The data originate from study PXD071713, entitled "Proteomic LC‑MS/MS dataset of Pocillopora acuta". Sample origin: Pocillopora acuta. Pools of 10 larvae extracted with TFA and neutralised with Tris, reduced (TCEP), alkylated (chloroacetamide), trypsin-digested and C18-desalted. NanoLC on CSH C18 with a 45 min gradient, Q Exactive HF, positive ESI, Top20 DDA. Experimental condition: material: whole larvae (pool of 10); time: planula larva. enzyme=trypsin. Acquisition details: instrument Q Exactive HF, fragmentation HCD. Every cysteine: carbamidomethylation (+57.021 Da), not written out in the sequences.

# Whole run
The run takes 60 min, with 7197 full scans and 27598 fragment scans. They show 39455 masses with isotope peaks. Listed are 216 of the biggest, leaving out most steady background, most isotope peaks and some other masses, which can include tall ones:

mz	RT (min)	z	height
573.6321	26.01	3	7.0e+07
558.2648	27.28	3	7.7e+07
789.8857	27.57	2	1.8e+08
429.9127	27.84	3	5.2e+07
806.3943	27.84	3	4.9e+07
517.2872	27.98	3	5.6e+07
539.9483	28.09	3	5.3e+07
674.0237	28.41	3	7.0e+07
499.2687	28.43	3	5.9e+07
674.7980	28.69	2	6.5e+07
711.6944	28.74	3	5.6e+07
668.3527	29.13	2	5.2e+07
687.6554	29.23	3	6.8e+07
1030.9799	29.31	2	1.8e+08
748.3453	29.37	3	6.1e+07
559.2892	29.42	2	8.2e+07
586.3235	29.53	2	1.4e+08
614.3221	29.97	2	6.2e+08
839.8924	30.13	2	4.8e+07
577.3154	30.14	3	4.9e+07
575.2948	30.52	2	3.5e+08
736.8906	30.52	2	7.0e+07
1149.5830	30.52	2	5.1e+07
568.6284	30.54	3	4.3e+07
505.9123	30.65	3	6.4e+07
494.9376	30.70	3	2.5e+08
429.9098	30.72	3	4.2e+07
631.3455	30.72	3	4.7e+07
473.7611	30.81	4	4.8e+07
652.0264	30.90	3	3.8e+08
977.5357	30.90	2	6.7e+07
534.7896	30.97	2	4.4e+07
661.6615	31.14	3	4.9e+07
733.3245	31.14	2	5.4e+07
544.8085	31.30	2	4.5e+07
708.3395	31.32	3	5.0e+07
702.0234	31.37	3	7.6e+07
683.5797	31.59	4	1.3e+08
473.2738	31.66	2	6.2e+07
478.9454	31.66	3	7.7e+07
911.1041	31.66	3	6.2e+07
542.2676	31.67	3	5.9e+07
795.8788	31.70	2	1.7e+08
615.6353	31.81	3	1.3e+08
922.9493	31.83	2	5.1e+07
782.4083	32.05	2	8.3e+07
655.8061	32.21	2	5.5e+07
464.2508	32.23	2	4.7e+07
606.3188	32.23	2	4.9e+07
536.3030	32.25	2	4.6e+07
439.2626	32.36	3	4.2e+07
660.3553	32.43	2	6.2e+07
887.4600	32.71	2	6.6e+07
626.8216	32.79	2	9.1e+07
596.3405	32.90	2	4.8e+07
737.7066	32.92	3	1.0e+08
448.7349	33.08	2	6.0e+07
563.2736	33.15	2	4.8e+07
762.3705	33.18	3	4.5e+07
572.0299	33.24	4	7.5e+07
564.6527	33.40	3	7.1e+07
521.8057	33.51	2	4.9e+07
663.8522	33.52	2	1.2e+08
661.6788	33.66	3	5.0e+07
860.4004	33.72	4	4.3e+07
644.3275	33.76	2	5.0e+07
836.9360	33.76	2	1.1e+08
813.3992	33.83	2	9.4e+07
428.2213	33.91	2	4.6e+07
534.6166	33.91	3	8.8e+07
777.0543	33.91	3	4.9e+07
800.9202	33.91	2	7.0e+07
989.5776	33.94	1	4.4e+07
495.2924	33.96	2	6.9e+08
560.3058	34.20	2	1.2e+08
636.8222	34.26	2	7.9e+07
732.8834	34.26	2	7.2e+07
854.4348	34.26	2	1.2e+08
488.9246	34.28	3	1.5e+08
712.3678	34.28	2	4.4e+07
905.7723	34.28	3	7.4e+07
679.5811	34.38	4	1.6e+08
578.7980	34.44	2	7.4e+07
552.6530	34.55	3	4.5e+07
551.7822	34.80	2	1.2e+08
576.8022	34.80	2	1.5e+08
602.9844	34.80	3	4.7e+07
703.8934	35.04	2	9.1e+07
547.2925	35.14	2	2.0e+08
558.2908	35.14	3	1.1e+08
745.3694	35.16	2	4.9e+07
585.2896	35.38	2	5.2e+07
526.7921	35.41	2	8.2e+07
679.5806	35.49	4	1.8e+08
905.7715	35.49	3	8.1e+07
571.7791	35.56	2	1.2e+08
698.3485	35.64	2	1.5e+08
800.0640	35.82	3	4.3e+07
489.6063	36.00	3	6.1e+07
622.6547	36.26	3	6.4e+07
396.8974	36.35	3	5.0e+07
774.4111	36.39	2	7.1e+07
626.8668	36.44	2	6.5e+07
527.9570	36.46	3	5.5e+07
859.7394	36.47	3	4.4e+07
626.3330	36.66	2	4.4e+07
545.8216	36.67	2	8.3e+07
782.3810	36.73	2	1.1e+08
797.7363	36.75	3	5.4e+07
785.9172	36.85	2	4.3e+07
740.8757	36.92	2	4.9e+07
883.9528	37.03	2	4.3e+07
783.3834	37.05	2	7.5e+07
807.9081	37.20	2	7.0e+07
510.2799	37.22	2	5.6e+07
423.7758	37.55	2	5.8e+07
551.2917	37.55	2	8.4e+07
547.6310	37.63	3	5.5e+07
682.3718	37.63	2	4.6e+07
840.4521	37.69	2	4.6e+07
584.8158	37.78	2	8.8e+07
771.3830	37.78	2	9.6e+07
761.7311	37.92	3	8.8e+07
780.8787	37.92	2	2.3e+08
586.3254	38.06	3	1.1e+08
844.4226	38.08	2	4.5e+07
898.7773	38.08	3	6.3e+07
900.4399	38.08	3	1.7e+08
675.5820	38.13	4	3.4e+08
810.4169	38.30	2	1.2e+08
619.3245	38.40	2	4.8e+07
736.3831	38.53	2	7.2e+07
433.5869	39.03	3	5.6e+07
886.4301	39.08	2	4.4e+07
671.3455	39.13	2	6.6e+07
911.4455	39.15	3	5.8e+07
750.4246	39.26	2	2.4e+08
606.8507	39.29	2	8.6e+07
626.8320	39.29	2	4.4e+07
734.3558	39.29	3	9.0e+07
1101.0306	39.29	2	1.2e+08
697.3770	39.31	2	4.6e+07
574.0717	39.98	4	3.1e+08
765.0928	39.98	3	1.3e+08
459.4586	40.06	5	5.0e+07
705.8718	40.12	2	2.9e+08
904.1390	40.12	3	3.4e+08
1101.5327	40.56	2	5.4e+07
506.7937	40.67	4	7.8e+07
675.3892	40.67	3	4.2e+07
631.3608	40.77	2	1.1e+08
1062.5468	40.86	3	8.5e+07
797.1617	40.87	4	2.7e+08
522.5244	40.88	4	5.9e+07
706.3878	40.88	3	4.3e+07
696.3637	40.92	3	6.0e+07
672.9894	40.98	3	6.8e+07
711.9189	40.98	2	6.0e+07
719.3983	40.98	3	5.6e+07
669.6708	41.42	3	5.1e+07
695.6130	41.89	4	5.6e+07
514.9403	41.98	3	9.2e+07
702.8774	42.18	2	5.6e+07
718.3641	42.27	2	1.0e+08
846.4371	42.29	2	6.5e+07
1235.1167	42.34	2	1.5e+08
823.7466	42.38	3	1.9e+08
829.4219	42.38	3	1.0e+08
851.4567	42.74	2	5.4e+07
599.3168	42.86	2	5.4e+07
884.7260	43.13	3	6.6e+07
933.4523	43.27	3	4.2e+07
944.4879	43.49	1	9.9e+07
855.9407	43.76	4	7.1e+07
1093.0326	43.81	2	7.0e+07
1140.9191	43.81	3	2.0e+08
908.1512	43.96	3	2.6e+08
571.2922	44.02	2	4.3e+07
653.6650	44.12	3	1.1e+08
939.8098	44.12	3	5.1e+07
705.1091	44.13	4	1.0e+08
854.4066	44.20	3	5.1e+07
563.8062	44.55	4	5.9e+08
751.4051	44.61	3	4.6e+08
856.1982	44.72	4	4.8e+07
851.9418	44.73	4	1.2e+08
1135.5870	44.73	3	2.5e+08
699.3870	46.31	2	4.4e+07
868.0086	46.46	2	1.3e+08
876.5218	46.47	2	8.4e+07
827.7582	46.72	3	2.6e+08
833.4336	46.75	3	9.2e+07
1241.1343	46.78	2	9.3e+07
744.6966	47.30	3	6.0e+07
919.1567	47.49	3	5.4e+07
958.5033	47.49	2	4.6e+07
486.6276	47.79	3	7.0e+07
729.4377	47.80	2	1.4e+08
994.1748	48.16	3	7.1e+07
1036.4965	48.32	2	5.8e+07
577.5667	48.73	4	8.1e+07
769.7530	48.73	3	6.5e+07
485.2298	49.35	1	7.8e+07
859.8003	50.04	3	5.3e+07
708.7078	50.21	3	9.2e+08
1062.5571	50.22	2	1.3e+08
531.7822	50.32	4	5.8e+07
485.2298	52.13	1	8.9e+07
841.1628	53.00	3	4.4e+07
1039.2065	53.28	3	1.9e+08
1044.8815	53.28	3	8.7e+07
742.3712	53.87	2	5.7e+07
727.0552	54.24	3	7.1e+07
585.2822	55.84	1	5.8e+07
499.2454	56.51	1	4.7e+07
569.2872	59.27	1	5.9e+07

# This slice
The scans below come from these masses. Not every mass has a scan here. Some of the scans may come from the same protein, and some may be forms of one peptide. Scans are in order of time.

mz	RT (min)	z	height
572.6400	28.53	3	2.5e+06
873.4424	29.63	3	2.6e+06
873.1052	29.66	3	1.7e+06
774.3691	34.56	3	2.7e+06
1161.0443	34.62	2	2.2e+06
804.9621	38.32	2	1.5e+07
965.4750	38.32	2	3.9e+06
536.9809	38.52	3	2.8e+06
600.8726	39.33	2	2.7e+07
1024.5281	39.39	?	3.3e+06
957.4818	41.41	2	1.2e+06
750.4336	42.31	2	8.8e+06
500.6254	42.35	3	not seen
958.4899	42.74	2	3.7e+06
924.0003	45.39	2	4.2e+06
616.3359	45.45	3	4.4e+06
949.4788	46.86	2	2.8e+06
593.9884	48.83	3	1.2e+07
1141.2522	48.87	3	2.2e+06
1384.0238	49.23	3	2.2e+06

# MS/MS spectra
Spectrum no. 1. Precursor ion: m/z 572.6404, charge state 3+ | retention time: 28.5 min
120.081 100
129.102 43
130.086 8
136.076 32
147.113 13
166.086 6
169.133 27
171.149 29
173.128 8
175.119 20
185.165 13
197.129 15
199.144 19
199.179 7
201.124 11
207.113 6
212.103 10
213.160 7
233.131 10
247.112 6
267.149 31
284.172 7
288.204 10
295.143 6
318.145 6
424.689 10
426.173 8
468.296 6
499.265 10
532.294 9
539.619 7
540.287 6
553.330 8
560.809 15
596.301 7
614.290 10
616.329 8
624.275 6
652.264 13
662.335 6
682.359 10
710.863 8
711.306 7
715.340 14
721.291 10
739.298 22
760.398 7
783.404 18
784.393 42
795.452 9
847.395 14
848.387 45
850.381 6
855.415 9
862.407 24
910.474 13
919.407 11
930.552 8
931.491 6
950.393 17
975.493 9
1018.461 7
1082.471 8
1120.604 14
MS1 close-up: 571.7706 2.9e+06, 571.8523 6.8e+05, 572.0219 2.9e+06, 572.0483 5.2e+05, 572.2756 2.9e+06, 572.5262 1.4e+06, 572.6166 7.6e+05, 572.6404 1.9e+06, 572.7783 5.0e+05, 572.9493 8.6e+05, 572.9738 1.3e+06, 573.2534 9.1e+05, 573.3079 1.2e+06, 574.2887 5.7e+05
Hits:
* VPVGDQPLDIEHQIR, 99%
Source protein: Uncharacterized protein (pdam_00001459, A0A3M6V420, Pocillopora damicornis)
Fragment annotation:
169.133,a2
175.119,y1
197.129,b2
288.204,y2
539.619,y14(3+)
560.809,y9(2+)
596.301,b6
616.329,y10-NH3(2+)
682.359,y5
710.863,y12(2+)
760.398,y13(2+)
795.452,y6
910.474,y7
1120.604,y9

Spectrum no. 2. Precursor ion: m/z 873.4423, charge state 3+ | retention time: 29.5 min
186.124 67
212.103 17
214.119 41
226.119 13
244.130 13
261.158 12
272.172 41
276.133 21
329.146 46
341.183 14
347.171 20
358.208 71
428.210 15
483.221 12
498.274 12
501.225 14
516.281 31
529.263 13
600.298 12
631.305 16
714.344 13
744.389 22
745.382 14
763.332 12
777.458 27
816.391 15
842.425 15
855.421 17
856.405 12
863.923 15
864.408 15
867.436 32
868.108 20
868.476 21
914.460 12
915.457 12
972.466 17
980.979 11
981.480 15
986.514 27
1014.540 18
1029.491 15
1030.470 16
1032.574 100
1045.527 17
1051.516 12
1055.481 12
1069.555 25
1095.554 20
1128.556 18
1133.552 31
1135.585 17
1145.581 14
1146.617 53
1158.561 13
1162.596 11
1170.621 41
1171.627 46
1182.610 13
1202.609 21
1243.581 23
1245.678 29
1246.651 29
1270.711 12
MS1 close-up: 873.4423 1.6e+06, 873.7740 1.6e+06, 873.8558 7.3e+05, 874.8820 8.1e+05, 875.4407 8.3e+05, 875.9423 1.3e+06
Hits:
* NVDVTKQEDVDKIM[+15.9949]LELDGTPNK selected as M+1, 99%
Source protein: Enolase (PMEA_00028253, A0AAU9XQJ5, Pocillopora meandrina)
Fragment annotation:
186.124,a2
212.103,internal-PN
214.119,b2
244.130,y2-NH3
261.158,y2
329.146,b3
341.183,y3-NH3
358.208,y3
428.210,b4
498.274,y5-H2O
516.281,y5
529.263,b5
631.305,y6
744.389,y7
745.382,y13(2+)
816.391,b14(2+)
855.421,y8-H2O
856.405,y8-NH3
867.436,p-NH3(3+)
914.460,b8
915.457,b8+i
972.466,y17-NH3(2+)
980.979,y17(2+)
981.480,y17(2+)+i
986.514,y9
1029.491,b9
1051.516,b18(2+)
1069.555,y10-CH4SO
1095.554,y19(2+)
1128.556,b10
1133.552,y10
1202.609,y21(2+)
1243.581,b11
1246.651,y11

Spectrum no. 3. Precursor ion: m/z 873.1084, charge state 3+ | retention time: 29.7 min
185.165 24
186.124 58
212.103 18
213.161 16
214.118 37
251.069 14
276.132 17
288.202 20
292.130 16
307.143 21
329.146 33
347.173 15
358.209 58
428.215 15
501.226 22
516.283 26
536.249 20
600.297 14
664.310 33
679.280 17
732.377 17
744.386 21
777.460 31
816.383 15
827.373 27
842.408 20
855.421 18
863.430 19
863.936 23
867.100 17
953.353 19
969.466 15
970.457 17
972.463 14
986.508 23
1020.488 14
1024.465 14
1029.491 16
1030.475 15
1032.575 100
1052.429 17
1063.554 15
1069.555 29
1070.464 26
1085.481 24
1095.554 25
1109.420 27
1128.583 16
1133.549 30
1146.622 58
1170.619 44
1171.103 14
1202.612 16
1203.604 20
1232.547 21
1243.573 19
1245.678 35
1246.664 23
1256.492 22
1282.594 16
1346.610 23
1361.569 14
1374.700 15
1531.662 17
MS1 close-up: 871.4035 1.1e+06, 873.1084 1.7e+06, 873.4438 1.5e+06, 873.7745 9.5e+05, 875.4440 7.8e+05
Hits:
* NVDVTKQEDVDKIM[+15.9949]LELDGTPNK, 90%
Source protein: Enolase (PMEA_00028253, A0AAU9XQJ5, Pocillopora meandrina)
Fragment annotation:
186.124,a2
214.118,b2
329.146,b3
358.209,y3
428.215,b4
516.283,y5
744.386,y7
855.421,y8-H2O
863.936,b15-H2O(2+)
867.100,p-H2O(3+)
972.463,y17-NH3(2+)
986.508,y9
1029.491,b9
1063.554,y19-CH4SO(2+)
1069.555,y10-CH4SO
1095.554,y19(2+)
1133.549,y10
1202.612,y21(2+)
1243.573,b11

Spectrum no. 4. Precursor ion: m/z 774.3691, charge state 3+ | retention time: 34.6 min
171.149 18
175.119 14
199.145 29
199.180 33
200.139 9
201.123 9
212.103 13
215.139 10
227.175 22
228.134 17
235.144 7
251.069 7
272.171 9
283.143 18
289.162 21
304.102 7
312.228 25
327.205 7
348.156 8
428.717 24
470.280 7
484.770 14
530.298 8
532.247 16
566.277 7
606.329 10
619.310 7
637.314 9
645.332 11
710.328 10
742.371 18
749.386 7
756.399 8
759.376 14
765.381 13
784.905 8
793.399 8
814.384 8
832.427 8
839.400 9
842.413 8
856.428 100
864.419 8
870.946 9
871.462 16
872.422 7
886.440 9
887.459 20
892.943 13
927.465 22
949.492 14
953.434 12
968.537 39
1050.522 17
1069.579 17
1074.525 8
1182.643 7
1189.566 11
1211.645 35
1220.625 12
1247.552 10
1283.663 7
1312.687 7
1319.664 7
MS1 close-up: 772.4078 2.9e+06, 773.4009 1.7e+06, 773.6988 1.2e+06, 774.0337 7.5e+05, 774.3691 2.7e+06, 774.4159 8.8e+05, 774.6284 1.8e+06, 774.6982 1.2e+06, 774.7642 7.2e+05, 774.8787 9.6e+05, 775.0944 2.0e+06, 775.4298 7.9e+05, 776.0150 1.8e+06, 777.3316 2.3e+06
Hits:
* YGIDAVNVGDEGGFAPNIQDNR, 90%
Source protein: Enolase (PMEA_00028253, A0AAU9XQJ5, Pocillopora meandrina)
Fragment annotation:
175.119,y1
289.162,y2
428.717,y7(2+)
532.247,y4
566.277,y10(2+)
619.310,b6
645.332,y5
759.376,y6
832.427,b8
839.400,y7-NH3
856.428,y7
872.422,b9-NH3
927.465,y8
1074.525,y9
1247.552,b13

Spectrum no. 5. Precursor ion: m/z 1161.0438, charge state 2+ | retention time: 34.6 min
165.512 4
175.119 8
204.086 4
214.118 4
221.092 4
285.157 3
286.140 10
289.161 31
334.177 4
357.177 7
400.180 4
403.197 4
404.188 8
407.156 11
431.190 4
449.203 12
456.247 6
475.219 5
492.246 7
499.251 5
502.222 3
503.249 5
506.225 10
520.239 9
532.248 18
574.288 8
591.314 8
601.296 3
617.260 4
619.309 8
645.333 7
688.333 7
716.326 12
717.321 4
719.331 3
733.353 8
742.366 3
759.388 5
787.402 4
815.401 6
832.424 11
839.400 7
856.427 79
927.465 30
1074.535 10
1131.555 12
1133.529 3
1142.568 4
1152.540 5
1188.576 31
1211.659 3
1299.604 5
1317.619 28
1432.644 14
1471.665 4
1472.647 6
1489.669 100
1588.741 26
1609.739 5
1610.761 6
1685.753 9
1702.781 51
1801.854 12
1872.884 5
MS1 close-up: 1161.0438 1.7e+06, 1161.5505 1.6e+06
Same neutral mass as scan 4, in a different charge state and at about the same time. Shared peaks include that scan's b8, y1, y2, y4, y5, y7, y8 and y9.
Hits:
* YGIDAVNVGDEGGFAPNIQDNR, 99%
Source protein: Enolase (PMEA_00028253, A0AAU9XQJ5, Pocillopora meandrina)
Fragment annotation:
175.119,y1
214.118,internal-VN
221.092,b2
285.157,internal-AVN
286.140,internal-GID
289.161,y2
334.177,b3
357.177,internal-IQD
400.180,internal-DAVN
404.188,y3
431.190,b4-H2O
449.203,b4
492.246,a5
520.239,b5
532.248,y4
591.314,a6
601.296,b6-H2O
619.309,b6
645.333,y5
716.326,b7-NH3
733.353,b7
815.401,b8-NH3
832.424,b8
839.400,y7-NH3
856.427,y7
927.465,y8
1074.535,y9
1131.555,y10
1152.540,p-NH3(2+)
1188.576,y11
1299.604,y12-H2O
1317.619,y12
1432.644,y13
1471.665,y14-H2O
1472.647,y14-NH3
1489.669,y14
1588.741,y15
1685.753,y16-NH3
1702.781,y16
1801.854,y17
1872.884,y18

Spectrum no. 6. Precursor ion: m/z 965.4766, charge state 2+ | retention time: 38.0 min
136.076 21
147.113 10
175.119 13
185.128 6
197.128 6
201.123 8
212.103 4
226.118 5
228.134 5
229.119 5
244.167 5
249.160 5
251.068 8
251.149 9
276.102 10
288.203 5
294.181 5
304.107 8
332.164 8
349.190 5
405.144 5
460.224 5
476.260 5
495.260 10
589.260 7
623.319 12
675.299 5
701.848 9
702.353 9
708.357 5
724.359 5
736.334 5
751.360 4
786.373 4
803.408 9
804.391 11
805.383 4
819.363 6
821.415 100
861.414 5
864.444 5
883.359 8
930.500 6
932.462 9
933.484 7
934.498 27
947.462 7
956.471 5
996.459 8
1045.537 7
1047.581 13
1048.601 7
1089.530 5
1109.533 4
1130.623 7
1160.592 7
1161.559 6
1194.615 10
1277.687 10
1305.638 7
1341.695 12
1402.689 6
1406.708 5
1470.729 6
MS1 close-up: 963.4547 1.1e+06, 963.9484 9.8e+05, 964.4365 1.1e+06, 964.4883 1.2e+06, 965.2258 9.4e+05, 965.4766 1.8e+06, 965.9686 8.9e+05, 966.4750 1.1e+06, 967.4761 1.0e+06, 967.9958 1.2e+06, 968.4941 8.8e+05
Hits:
* LAM[+15.9949]QEFM[+15.9949]LLPTGASNFK, 99%
Source protein: Enolase (PMEA_00028253, A0AAU9XQJ5, Pocillopora meandrina)
Fragment annotation:
147.113,y1
185.128,b2
276.102,internal-M[+15.9949]Q
294.181,y2
332.164,b3
405.144,internal-M[+15.9949]QE
460.224,b4
495.260,y4
589.260,b5
623.319,y6
724.359,y7
736.334,b6
803.408,y8-H2O
804.391,y8-NH3
821.415,y8
883.359,b7
934.498,y9
956.471,p-H2O(2+)
996.459,b8
1045.537,b9-CH4SO
1047.581,y10
1109.533,b9
1130.623,y11-CH4SO
1194.615,y11
1277.687,y12-CH4SO
1341.695,y12
1470.729,y13

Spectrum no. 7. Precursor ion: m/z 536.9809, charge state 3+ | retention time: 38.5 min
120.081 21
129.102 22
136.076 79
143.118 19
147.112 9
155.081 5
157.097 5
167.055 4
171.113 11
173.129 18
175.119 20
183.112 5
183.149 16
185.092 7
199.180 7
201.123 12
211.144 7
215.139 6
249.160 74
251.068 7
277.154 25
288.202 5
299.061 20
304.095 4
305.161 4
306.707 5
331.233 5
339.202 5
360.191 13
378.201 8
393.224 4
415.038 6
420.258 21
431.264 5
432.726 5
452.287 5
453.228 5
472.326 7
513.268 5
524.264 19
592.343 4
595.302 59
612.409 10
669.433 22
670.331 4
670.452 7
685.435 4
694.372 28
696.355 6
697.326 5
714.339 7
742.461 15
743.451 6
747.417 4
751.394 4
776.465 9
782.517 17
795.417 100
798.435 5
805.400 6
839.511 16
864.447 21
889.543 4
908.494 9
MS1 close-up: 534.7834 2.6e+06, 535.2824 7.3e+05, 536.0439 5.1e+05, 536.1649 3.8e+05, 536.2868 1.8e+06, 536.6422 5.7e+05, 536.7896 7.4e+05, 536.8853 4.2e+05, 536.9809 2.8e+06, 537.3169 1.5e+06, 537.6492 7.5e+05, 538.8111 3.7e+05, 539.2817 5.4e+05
Hits:
* AVENVNSIIGPALIAK, 90%
Source protein: Enolase (PMEA_00028253, A0AAU9XQJ5, Pocillopora meandrina)
Fragment annotation:
129.102,y1-H2O
143.118,a2
147.112,y1
171.113,b2
201.123,y2-NH3
306.707,y6(2+)
331.233,y3
513.268,b5
612.409,y6
669.433,y7
697.326,b7-NH3
714.339,b7
782.517,y8
Probable second peptide in the scan: YLTVAAMFR (2+), giving y1 175.119, b2 277.154, b3 378.201, y3 453.228, y4 524.264, y5 595.302, y6 694.372, y7 795.417

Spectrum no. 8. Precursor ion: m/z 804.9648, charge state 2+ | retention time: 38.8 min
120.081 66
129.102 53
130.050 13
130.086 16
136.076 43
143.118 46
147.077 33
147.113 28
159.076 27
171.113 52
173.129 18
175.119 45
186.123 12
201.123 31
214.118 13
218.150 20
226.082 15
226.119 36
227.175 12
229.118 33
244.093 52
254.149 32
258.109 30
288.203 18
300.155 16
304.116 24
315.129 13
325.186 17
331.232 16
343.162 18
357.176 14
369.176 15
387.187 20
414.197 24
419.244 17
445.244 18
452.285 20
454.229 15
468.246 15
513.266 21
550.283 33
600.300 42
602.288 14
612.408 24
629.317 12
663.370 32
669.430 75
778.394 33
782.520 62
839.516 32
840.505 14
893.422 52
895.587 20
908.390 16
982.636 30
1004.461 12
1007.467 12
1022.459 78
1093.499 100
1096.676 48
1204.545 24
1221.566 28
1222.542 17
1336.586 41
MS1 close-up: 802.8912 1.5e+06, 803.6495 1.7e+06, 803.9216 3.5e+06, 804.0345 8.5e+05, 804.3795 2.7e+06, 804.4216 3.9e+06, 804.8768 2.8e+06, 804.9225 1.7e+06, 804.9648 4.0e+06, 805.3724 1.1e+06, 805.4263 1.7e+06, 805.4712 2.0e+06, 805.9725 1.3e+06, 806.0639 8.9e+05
Same neutral mass as scan 7, in a different charge state and at about the same time. The peaks in common include scan 7's b2, b5, y1, y3, y6, y7 and y8.
Hits:
* AVENVNSIIGPALIAK, 90%
Source protein: Enolase (PMEA_00028253, A0AAU9XQJ5, Pocillopora meandrina)
Fragment annotation:
129.102,y1-H2O
130.086,y1-NH3
143.118,a2
147.113,y1
171.113,b2
201.123,y2-NH3
218.150,y2
226.119,internal-GPA
300.155,b3
331.232,y3
343.162,internal-VEN
414.197,b4
513.266,b5
612.408,y6
669.430,y7
782.520,y8
982.636,y10
1096.676,y11
Probable second peptide in the scan: ASLDQAEDDIMMLR (2+), giving b2 159.076, y1 175.119, y2 288.203, b4 387.187, y3 419.244, y4 550.283, y5 663.370, y6 778.394, y7 893.422, y8 1022.459, y9 1093.499, y10 1221.566, y11 1336.586

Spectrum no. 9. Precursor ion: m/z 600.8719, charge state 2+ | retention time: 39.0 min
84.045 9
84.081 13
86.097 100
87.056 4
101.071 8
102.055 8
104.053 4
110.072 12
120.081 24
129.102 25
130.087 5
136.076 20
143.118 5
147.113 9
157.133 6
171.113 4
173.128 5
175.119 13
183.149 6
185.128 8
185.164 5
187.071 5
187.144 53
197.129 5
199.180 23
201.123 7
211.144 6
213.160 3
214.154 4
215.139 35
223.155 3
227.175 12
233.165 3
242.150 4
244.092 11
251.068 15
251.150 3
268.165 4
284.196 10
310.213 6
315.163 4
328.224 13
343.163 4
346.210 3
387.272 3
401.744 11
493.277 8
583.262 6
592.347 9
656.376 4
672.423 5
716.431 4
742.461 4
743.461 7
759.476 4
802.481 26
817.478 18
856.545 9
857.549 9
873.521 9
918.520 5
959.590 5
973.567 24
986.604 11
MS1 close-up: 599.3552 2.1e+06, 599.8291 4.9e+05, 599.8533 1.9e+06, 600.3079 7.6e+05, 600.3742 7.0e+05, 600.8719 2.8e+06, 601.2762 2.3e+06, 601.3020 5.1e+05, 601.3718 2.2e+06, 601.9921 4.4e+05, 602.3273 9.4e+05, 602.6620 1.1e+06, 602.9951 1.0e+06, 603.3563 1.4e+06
Hits:
* TILAPIVFQAK, 99%
Source protein: Ig-like domain-containing protein (PMEA_00012720, A0AAU9WV08, Pocillopora meandrina)
Fragment annotation:
84.045,immonium Q-NH3
84.081,immonium K-NH3
86.097,immonium L/I
101.071,immonium Q
120.081,immonium F
129.102,y1-H2O
130.087,y1-NH3
147.113,y1
157.133,internal-LA-CO
183.149,internal-PI-CO
185.128,internal-LA
185.164,internal-IV-CO
187.144,a2
197.129,b2-H2O
201.123,y2-NH3
211.144,internal-PI
213.160,internal-IV
215.139,b2
310.213,b3-H2O
328.224,b3
346.210,y3
401.744,y7(2+)
493.277,y4
592.347,y5
656.376,internal-PIVFQA
802.481,y7
873.521,y8
986.604,y9
Probable second peptide in the scan: ILGVTTLDIVR (2+), giving y1 175.119, b2 227.175, b3 284.196, y3 387.272, y6 716.431, y7 817.478, y9 973.567

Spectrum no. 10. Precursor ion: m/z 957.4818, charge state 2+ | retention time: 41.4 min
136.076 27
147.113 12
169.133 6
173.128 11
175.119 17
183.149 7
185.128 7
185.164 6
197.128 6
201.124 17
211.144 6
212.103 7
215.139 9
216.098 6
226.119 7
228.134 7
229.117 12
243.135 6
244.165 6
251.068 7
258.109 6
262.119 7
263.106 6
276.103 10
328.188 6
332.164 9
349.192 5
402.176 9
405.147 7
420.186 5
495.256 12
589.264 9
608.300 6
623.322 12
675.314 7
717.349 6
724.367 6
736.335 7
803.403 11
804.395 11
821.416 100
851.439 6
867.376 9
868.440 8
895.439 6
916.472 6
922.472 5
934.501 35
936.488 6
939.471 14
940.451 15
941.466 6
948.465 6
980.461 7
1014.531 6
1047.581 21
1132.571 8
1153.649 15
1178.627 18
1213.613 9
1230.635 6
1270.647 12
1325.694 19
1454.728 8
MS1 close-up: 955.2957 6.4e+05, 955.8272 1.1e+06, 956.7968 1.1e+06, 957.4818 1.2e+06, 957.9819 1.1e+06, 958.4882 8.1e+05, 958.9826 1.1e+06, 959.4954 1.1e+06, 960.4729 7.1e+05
Relative to scan 6, this peptide measures about 15.99 Da lighter. The peaks in common include scan 6's b6, y1, y4, y6, y7, y8, y9 and y10. Shifted by that mass: scan 6's b7 to 867.376, b8 to 980.461, y11 to 1178.627, y12 to 1325.694, y13 to 1454.728.
Hits:
* LAM[+15.9949]QEFMLLPTGASNFK, 99%
Source protein: Enolase (PMEA_00028253, A0AAU9XQJ5, Pocillopora meandrina)
Fragment annotation:
147.113,y1
183.149,internal-LP-CO
185.128,b2
211.144,internal-LP
216.098,internal-GAS
258.109,internal-QE
262.119,internal-NF
276.103,internal-M[+15.9949]Q
332.164,b3
405.147,internal-M[+15.9949]QE
420.186,internal-ASNF
495.256,y4
589.264,b5
623.322,y6
724.367,y7
736.335,b6
803.403,y8-H2O
804.395,y8-NH3
821.416,y8
867.376,b7
934.501,y9
948.465,p-H2O(2+)
980.461,b8
1047.581,y10
1178.627,y11
1325.694,y12
1454.728,y13

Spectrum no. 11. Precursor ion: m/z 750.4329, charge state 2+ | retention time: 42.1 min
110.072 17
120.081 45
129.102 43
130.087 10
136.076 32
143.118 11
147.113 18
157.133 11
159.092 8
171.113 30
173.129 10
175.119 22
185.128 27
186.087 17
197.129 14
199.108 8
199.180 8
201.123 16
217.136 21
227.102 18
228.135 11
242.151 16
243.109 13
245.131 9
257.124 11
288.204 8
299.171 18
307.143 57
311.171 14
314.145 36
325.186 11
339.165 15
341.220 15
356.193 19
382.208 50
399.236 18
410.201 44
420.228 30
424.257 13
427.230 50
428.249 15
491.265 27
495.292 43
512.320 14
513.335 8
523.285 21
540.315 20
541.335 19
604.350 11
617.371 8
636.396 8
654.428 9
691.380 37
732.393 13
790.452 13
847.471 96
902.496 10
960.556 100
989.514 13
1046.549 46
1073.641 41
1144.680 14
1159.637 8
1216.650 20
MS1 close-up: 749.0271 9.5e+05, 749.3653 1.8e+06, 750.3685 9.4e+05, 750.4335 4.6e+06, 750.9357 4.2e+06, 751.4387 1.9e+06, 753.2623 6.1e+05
Hits:
* LGANAILGVSLAICK, 99%
Source protein: Enolase (PMEA_00028253, A0AAU9XQJ5, Pocillopora meandrina)
Fragment annotation:
129.102,y1-H2O
130.087,y1-NH3
143.118,a2
147.113,y1
171.113,b2
173.129,internal-SL-CO
186.087,internal-AN
201.123,internal-SL
242.151,b3
243.109,internal-GAN
257.124,internal-ANA
299.171,internal-NAI
307.143,y2
314.145,internal-GANA
339.165,b4-NH3
356.193,b4
399.236,a5
410.201,b5-NH3
420.228,y3
427.230,b5
491.265,y4
512.320,a6
523.285,b6-NH3
540.315,b6
604.350,y5
691.380,y6
790.452,y7
847.471,y8
960.556,y9
1073.641,y10
1144.680,y11
Probable second peptide in the scan: IAVGIGSGIDISELR (2+), giving y1 175.119, b2 185.128, y2 288.204, b4 341.220, y6 732.393, y8 902.496, y10 1046.549, y11 1159.637, y12 1216.650

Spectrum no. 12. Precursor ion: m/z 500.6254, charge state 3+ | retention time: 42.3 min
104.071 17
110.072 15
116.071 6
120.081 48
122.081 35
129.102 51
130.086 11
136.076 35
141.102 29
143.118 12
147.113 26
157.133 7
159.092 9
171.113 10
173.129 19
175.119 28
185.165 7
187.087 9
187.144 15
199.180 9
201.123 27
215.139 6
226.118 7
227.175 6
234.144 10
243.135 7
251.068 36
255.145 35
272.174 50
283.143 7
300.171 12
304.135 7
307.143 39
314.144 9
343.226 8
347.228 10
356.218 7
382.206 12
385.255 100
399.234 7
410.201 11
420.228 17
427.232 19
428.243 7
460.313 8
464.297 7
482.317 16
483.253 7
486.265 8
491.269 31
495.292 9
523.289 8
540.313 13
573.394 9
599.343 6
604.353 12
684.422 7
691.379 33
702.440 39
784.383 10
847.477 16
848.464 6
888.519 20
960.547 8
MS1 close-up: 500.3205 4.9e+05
Same neutral mass as scan 11, at another charge and at about the same time. Shared peaks include that scan's y1, y2, y3, y4, y5, y6, y8 and y9.
Hits:
* LGANAILGVSLAICK, 99%
Source protein: Enolase (PMEA_00028253, A0AAU9XQJ5, Pocillopora meandrina)
Fragment annotation:
129.102,y1-H2O
130.086,y1-NH3
143.118,a2
147.113,y1
171.113,b2
307.143,y2
314.144,internal-GANA
399.234,a5
410.201,b5-NH3
420.228,y3
427.232,b5
491.269,y4
523.289,b6-NH3
540.313,b6
604.353,y5
691.379,y6
847.477,y8
960.547,y9
Probable second peptide in the scan: LWELLLSK (2+), giving y2 234.144, b2 300.171, y3 347.228, y4 460.313, y5 573.394, y6 702.440, y7 888.519

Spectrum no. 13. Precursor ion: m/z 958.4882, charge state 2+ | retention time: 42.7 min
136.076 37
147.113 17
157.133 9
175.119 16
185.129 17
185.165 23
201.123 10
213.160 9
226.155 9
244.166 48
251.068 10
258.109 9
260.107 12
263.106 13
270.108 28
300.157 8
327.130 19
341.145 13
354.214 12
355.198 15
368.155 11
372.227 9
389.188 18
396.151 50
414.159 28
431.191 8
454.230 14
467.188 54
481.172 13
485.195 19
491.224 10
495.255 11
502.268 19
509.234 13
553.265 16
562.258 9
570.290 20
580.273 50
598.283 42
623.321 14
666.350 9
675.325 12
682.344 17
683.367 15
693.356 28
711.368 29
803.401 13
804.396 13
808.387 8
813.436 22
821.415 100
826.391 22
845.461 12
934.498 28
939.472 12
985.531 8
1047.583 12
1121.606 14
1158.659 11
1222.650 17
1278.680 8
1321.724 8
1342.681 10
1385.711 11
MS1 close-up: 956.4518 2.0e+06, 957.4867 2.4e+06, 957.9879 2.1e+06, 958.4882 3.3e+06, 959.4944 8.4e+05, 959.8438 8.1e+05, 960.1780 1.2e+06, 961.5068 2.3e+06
Hits:
* LAMQEFM[+15.9949]LLPTGASNFK selected as M+2, 80%
* LAM[+15.9949]QEFMLLPTGASNFK selected as M+2, 5%
Source protein: Enolase (PMEA_00028253, A0AAU9XQJ5, Pocillopora meandrina)
Fragment annotation (top candidate):
147.113,y1
157.133,a2
185.129,b2
495.255,y4
803.401,y8-H2O
804.396,y8-NH3
821.415,y8
934.498,y9
1047.583,y10

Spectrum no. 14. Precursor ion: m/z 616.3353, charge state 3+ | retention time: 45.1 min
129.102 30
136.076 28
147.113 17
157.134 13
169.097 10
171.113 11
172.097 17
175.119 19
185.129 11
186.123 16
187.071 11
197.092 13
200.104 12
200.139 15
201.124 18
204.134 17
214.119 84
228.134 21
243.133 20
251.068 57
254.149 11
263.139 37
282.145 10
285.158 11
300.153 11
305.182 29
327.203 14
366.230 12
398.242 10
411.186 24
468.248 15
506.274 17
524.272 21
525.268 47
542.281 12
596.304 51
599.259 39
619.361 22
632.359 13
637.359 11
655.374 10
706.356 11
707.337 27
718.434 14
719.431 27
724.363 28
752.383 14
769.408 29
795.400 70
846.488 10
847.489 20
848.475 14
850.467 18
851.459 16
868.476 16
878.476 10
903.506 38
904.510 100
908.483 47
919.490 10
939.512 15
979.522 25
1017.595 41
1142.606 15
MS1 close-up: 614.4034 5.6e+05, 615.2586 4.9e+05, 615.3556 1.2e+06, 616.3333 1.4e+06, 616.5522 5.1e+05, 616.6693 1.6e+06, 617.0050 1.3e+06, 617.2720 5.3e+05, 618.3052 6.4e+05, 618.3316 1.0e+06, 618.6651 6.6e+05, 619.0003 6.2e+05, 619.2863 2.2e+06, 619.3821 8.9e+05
Hits:
* EGLELLNVAIAQAGYTGK, 99%
Source protein: Enolase (PMEA_00028253, A0AAU9XQJ5, Pocillopora meandrina)
Fragment annotation:
129.102,y1-H2O
136.076,immonium Y
147.113,y1
157.134,internal-AI-CO
171.113,internal-GL
185.129,internal-AI
186.123,y2-H2O
187.071,b2
200.104,internal-AQ
200.139,internal-LN-CO
204.134,y2
228.134,internal-LN
243.133,internal-LE
263.139,y5(2+)
282.145,b3-H2O
285.158,internal-NVA
300.153,b3
305.182,y3
398.242,internal-LNVA
411.186,b4-H2O
468.248,y4
524.272,b5-H2O
525.268,y5
542.281,b5
596.304,y6
637.359,b6-H2O
706.356,y7-H2O
707.337,y7-NH3
724.363,y7
752.383,b7-NH3
769.408,b7
795.400,y8
850.467,b8-H2O
868.476,b8
908.483,y9
939.512,b9
979.522,y10
Probable second peptide in the scan: VNIGQVIMSLR (2+), giving y1 175.119, b2 214.119, b3 327.203, y4 506.274, y5 619.361, y7 846.488, y8 903.506

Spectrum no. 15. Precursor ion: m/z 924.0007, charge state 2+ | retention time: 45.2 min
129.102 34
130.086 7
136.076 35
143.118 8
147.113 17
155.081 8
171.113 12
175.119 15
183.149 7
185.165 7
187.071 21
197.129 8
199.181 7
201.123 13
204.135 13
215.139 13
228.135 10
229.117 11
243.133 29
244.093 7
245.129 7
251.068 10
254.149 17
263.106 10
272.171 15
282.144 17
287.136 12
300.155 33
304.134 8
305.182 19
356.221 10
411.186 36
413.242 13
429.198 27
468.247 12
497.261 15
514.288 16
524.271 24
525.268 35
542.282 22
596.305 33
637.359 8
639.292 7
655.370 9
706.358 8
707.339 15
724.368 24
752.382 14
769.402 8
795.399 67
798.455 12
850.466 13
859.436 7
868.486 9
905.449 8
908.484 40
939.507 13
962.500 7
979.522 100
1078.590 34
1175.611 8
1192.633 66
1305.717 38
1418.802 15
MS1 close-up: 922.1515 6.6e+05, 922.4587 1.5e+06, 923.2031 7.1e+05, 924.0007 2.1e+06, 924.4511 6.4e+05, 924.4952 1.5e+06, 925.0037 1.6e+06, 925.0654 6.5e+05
Same neutral mass as scan 14, in a different charge state and at about the same time. Recurring here: scan 14's y3, y4, y5, y6, y7, y8, y9 and y10.
Hits:
* EGLELLNVAIAQAGYTGK, 99%
Source protein: Enolase (PMEA_00028253, A0AAU9XQJ5, Pocillopora meandrina)
Fragment annotation:
129.102,y1-H2O
130.086,y1-NH3
136.076,immonium Y
143.118,internal-GL-CO
147.113,y1
171.113,internal-GL
187.071,b2
204.135,y2
215.139,internal-LE-CO
228.135,internal-LN
243.133,internal-LE
282.144,b3-H2O
300.155,b3
305.182,y3
356.221,internal-LEL
411.186,b4-H2O
413.242,internal-GLEL
429.198,b4
468.247,y4
514.288,a5
524.271,b5-H2O
525.268,y5
542.282,b5
596.305,y6
637.359,b6-H2O
655.370,b6
706.358,y7-H2O
707.339,y7-NH3
724.368,y7
752.382,b7-NH3
795.399,y8
850.466,b8-H2O
868.486,b8
908.484,y9
939.507,b9
962.500,y10-NH3
979.522,y10
1078.590,y11
1175.611,y12-NH3
1192.633,y12
1305.717,y13
1418.802,y14

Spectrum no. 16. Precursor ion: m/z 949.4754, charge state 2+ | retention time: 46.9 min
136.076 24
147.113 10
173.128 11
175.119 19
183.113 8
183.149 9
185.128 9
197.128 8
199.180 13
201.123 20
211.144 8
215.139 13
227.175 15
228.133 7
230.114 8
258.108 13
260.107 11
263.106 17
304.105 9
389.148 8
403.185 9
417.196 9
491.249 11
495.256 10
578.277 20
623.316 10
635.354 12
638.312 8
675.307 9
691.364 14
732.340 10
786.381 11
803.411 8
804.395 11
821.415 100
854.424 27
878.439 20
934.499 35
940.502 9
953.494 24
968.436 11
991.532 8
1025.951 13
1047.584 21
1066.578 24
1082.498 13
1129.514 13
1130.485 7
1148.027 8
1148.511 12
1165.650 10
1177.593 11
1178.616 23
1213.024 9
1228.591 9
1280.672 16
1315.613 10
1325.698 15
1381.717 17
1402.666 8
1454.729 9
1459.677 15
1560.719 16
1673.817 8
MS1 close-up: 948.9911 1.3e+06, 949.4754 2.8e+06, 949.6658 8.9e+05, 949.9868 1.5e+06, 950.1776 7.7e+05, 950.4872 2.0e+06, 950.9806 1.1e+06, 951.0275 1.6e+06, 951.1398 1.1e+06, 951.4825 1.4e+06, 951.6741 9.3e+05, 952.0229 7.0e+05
Relative to scan 10, the neutral mass is about 16.01 Da lighter. The peaks in common include scan 10's y4, y6, y8, y9, y10, y11, y12 and y13.
Hits:
* LAMQEFMLLPTGASNFK, 90%
Source protein: Enolase (PMEA_00028253, A0AAU9XQJ5, Pocillopora meandrina)
Fragment annotation:
147.113,y1
185.128,b2
230.114,internal-TGA
389.148,internal-MQE
495.256,y4
623.316,y6
803.411,y8-H2O
804.395,y8-NH3
821.415,y8
934.499,y9
1047.584,y10
1178.616,y11
1325.698,y12
1454.729,y13

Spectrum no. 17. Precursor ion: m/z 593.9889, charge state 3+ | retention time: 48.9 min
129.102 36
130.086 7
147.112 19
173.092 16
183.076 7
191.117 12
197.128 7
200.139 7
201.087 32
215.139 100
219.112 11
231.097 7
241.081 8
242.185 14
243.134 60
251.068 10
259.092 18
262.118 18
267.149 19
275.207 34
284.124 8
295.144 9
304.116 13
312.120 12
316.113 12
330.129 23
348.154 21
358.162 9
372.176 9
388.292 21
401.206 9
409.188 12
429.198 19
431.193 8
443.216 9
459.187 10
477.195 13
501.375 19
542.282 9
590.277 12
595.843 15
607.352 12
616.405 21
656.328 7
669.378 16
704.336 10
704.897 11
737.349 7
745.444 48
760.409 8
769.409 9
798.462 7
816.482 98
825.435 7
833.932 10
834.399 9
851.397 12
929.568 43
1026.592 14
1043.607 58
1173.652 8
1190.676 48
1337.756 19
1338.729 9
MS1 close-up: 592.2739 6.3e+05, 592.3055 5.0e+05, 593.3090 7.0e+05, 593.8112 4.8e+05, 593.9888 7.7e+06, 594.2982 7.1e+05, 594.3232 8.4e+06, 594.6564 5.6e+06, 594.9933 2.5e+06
Hits: no reliable match

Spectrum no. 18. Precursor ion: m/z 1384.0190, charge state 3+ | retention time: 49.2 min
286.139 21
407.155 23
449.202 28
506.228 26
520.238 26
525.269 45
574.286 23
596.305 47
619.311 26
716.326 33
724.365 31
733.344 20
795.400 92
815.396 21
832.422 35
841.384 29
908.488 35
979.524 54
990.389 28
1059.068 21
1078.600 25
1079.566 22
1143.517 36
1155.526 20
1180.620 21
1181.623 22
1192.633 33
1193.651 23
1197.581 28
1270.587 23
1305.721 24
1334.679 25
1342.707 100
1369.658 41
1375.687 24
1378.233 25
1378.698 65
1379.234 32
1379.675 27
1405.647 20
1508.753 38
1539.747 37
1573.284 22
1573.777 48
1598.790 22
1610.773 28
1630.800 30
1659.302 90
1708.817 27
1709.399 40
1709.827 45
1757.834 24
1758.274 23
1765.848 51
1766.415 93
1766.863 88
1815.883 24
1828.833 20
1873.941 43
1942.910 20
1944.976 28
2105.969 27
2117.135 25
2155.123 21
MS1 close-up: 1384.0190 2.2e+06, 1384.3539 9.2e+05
Hits:
* YGIDAVNVGDEGGFAPNIQDNREGLELLNVAIAQAGYTGK selected as M+1, 98%
Source protein: Enolase (PMEA_00028253, A0AAU9XQJ5, Pocillopora meandrina)
Fragment annotation:
286.139,internal-GID
449.202,b4
520.238,b5
525.269,y5
596.305,y6
619.311,b6
716.326,b7-NH3
724.365,y7
733.344,b7
795.400,y8
815.396,b8-NH3
832.422,b8
908.488,y9
979.524,y10
1059.068,y20(2+)
1078.600,y11
1143.517,b22-NH3(2+)
1180.620,y22(2+)
1192.633,y12
1305.721,y13
1342.707,y25(2+)
1378.233,y26(2+)
1508.753,y29(2+)
1573.284,y30(2+)
1573.777,y30(2+)+i
1630.800,y31(2+)
1659.302,y32(2+)
1765.848,y34(2+)
2117.135,y20

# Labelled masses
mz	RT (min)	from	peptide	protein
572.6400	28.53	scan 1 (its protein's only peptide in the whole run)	VPVGDQPLDIEHQIR	Uncharacterized protein (A0A3M6V420) (rests on one peptide)
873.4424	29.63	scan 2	NVDVTKQEDVDKIM[+15.9949]LELDGTPNK selected as M+1	Enolase (A0AAU9XQJ5)
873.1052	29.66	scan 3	NVDVTKQEDVDKIM[+15.9949]LELDGTPNK	Enolase (A0AAU9XQJ5)
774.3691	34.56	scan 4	YGIDAVNVGDEGGFAPNIQDNR	Enolase (A0AAU9XQJ5)
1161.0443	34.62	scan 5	YGIDAVNVGDEGGFAPNIQDNR	Enolase (A0AAU9XQJ5)
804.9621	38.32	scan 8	AVENVNSIIGPALIAK	Enolase (A0AAU9XQJ5)
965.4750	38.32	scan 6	LAM[+15.9949]QEFM[+15.9949]LLPTGASNFK	Enolase (A0AAU9XQJ5)
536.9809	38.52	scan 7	AVENVNSIIGPALIAK	Enolase (A0AAU9XQJ5)
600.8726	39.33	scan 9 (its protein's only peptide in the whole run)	TILAPIVFQAK	Ig-like domain-containing protein (A0AAU9WV08) (rests on one peptide)
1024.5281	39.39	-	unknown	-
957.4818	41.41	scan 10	LAM[+15.9949]QEFMLLPTGASNFK	Enolase (A0AAU9XQJ5)
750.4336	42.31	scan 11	LGANAILGVSLAICK	Enolase (A0AAU9XQJ5)
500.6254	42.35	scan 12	LGANAILGVSLAICK	Enolase (A0AAU9XQJ5)
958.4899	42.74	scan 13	LAMQEFM[+15.9949]LLPTGASNFK selected as M+2 (site uncertain)	Enolase (A0AAU9XQJ5)
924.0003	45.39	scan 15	EGLELLNVAIAQAGYTGK	Enolase (A0AAU9XQJ5)
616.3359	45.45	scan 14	EGLELLNVAIAQAGYTGK	Enolase (A0AAU9XQJ5)
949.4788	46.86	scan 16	LAMQEFMLLPTGASNFK	Enolase (A0AAU9XQJ5)
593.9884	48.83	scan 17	unknown	-
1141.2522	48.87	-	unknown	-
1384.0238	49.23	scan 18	YGIDAVNVGDEGGFAPNIQDNREGLELLNVAIAQAGYTGK selected as M+1	Enolase (A0AAU9XQJ5)

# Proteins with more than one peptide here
- Scans 2, 3, 4, 5, 6, 7, 8, 10, 11, 12, 13, 14, 15, 16 and 18: 7 peptides of Enolase (PMEA_00028253, A0AAU9XQJ5, Pocillopora meandrina). These scans cover residues 105-143, 146-160, 203-219 and 240-279 of its 474 residues.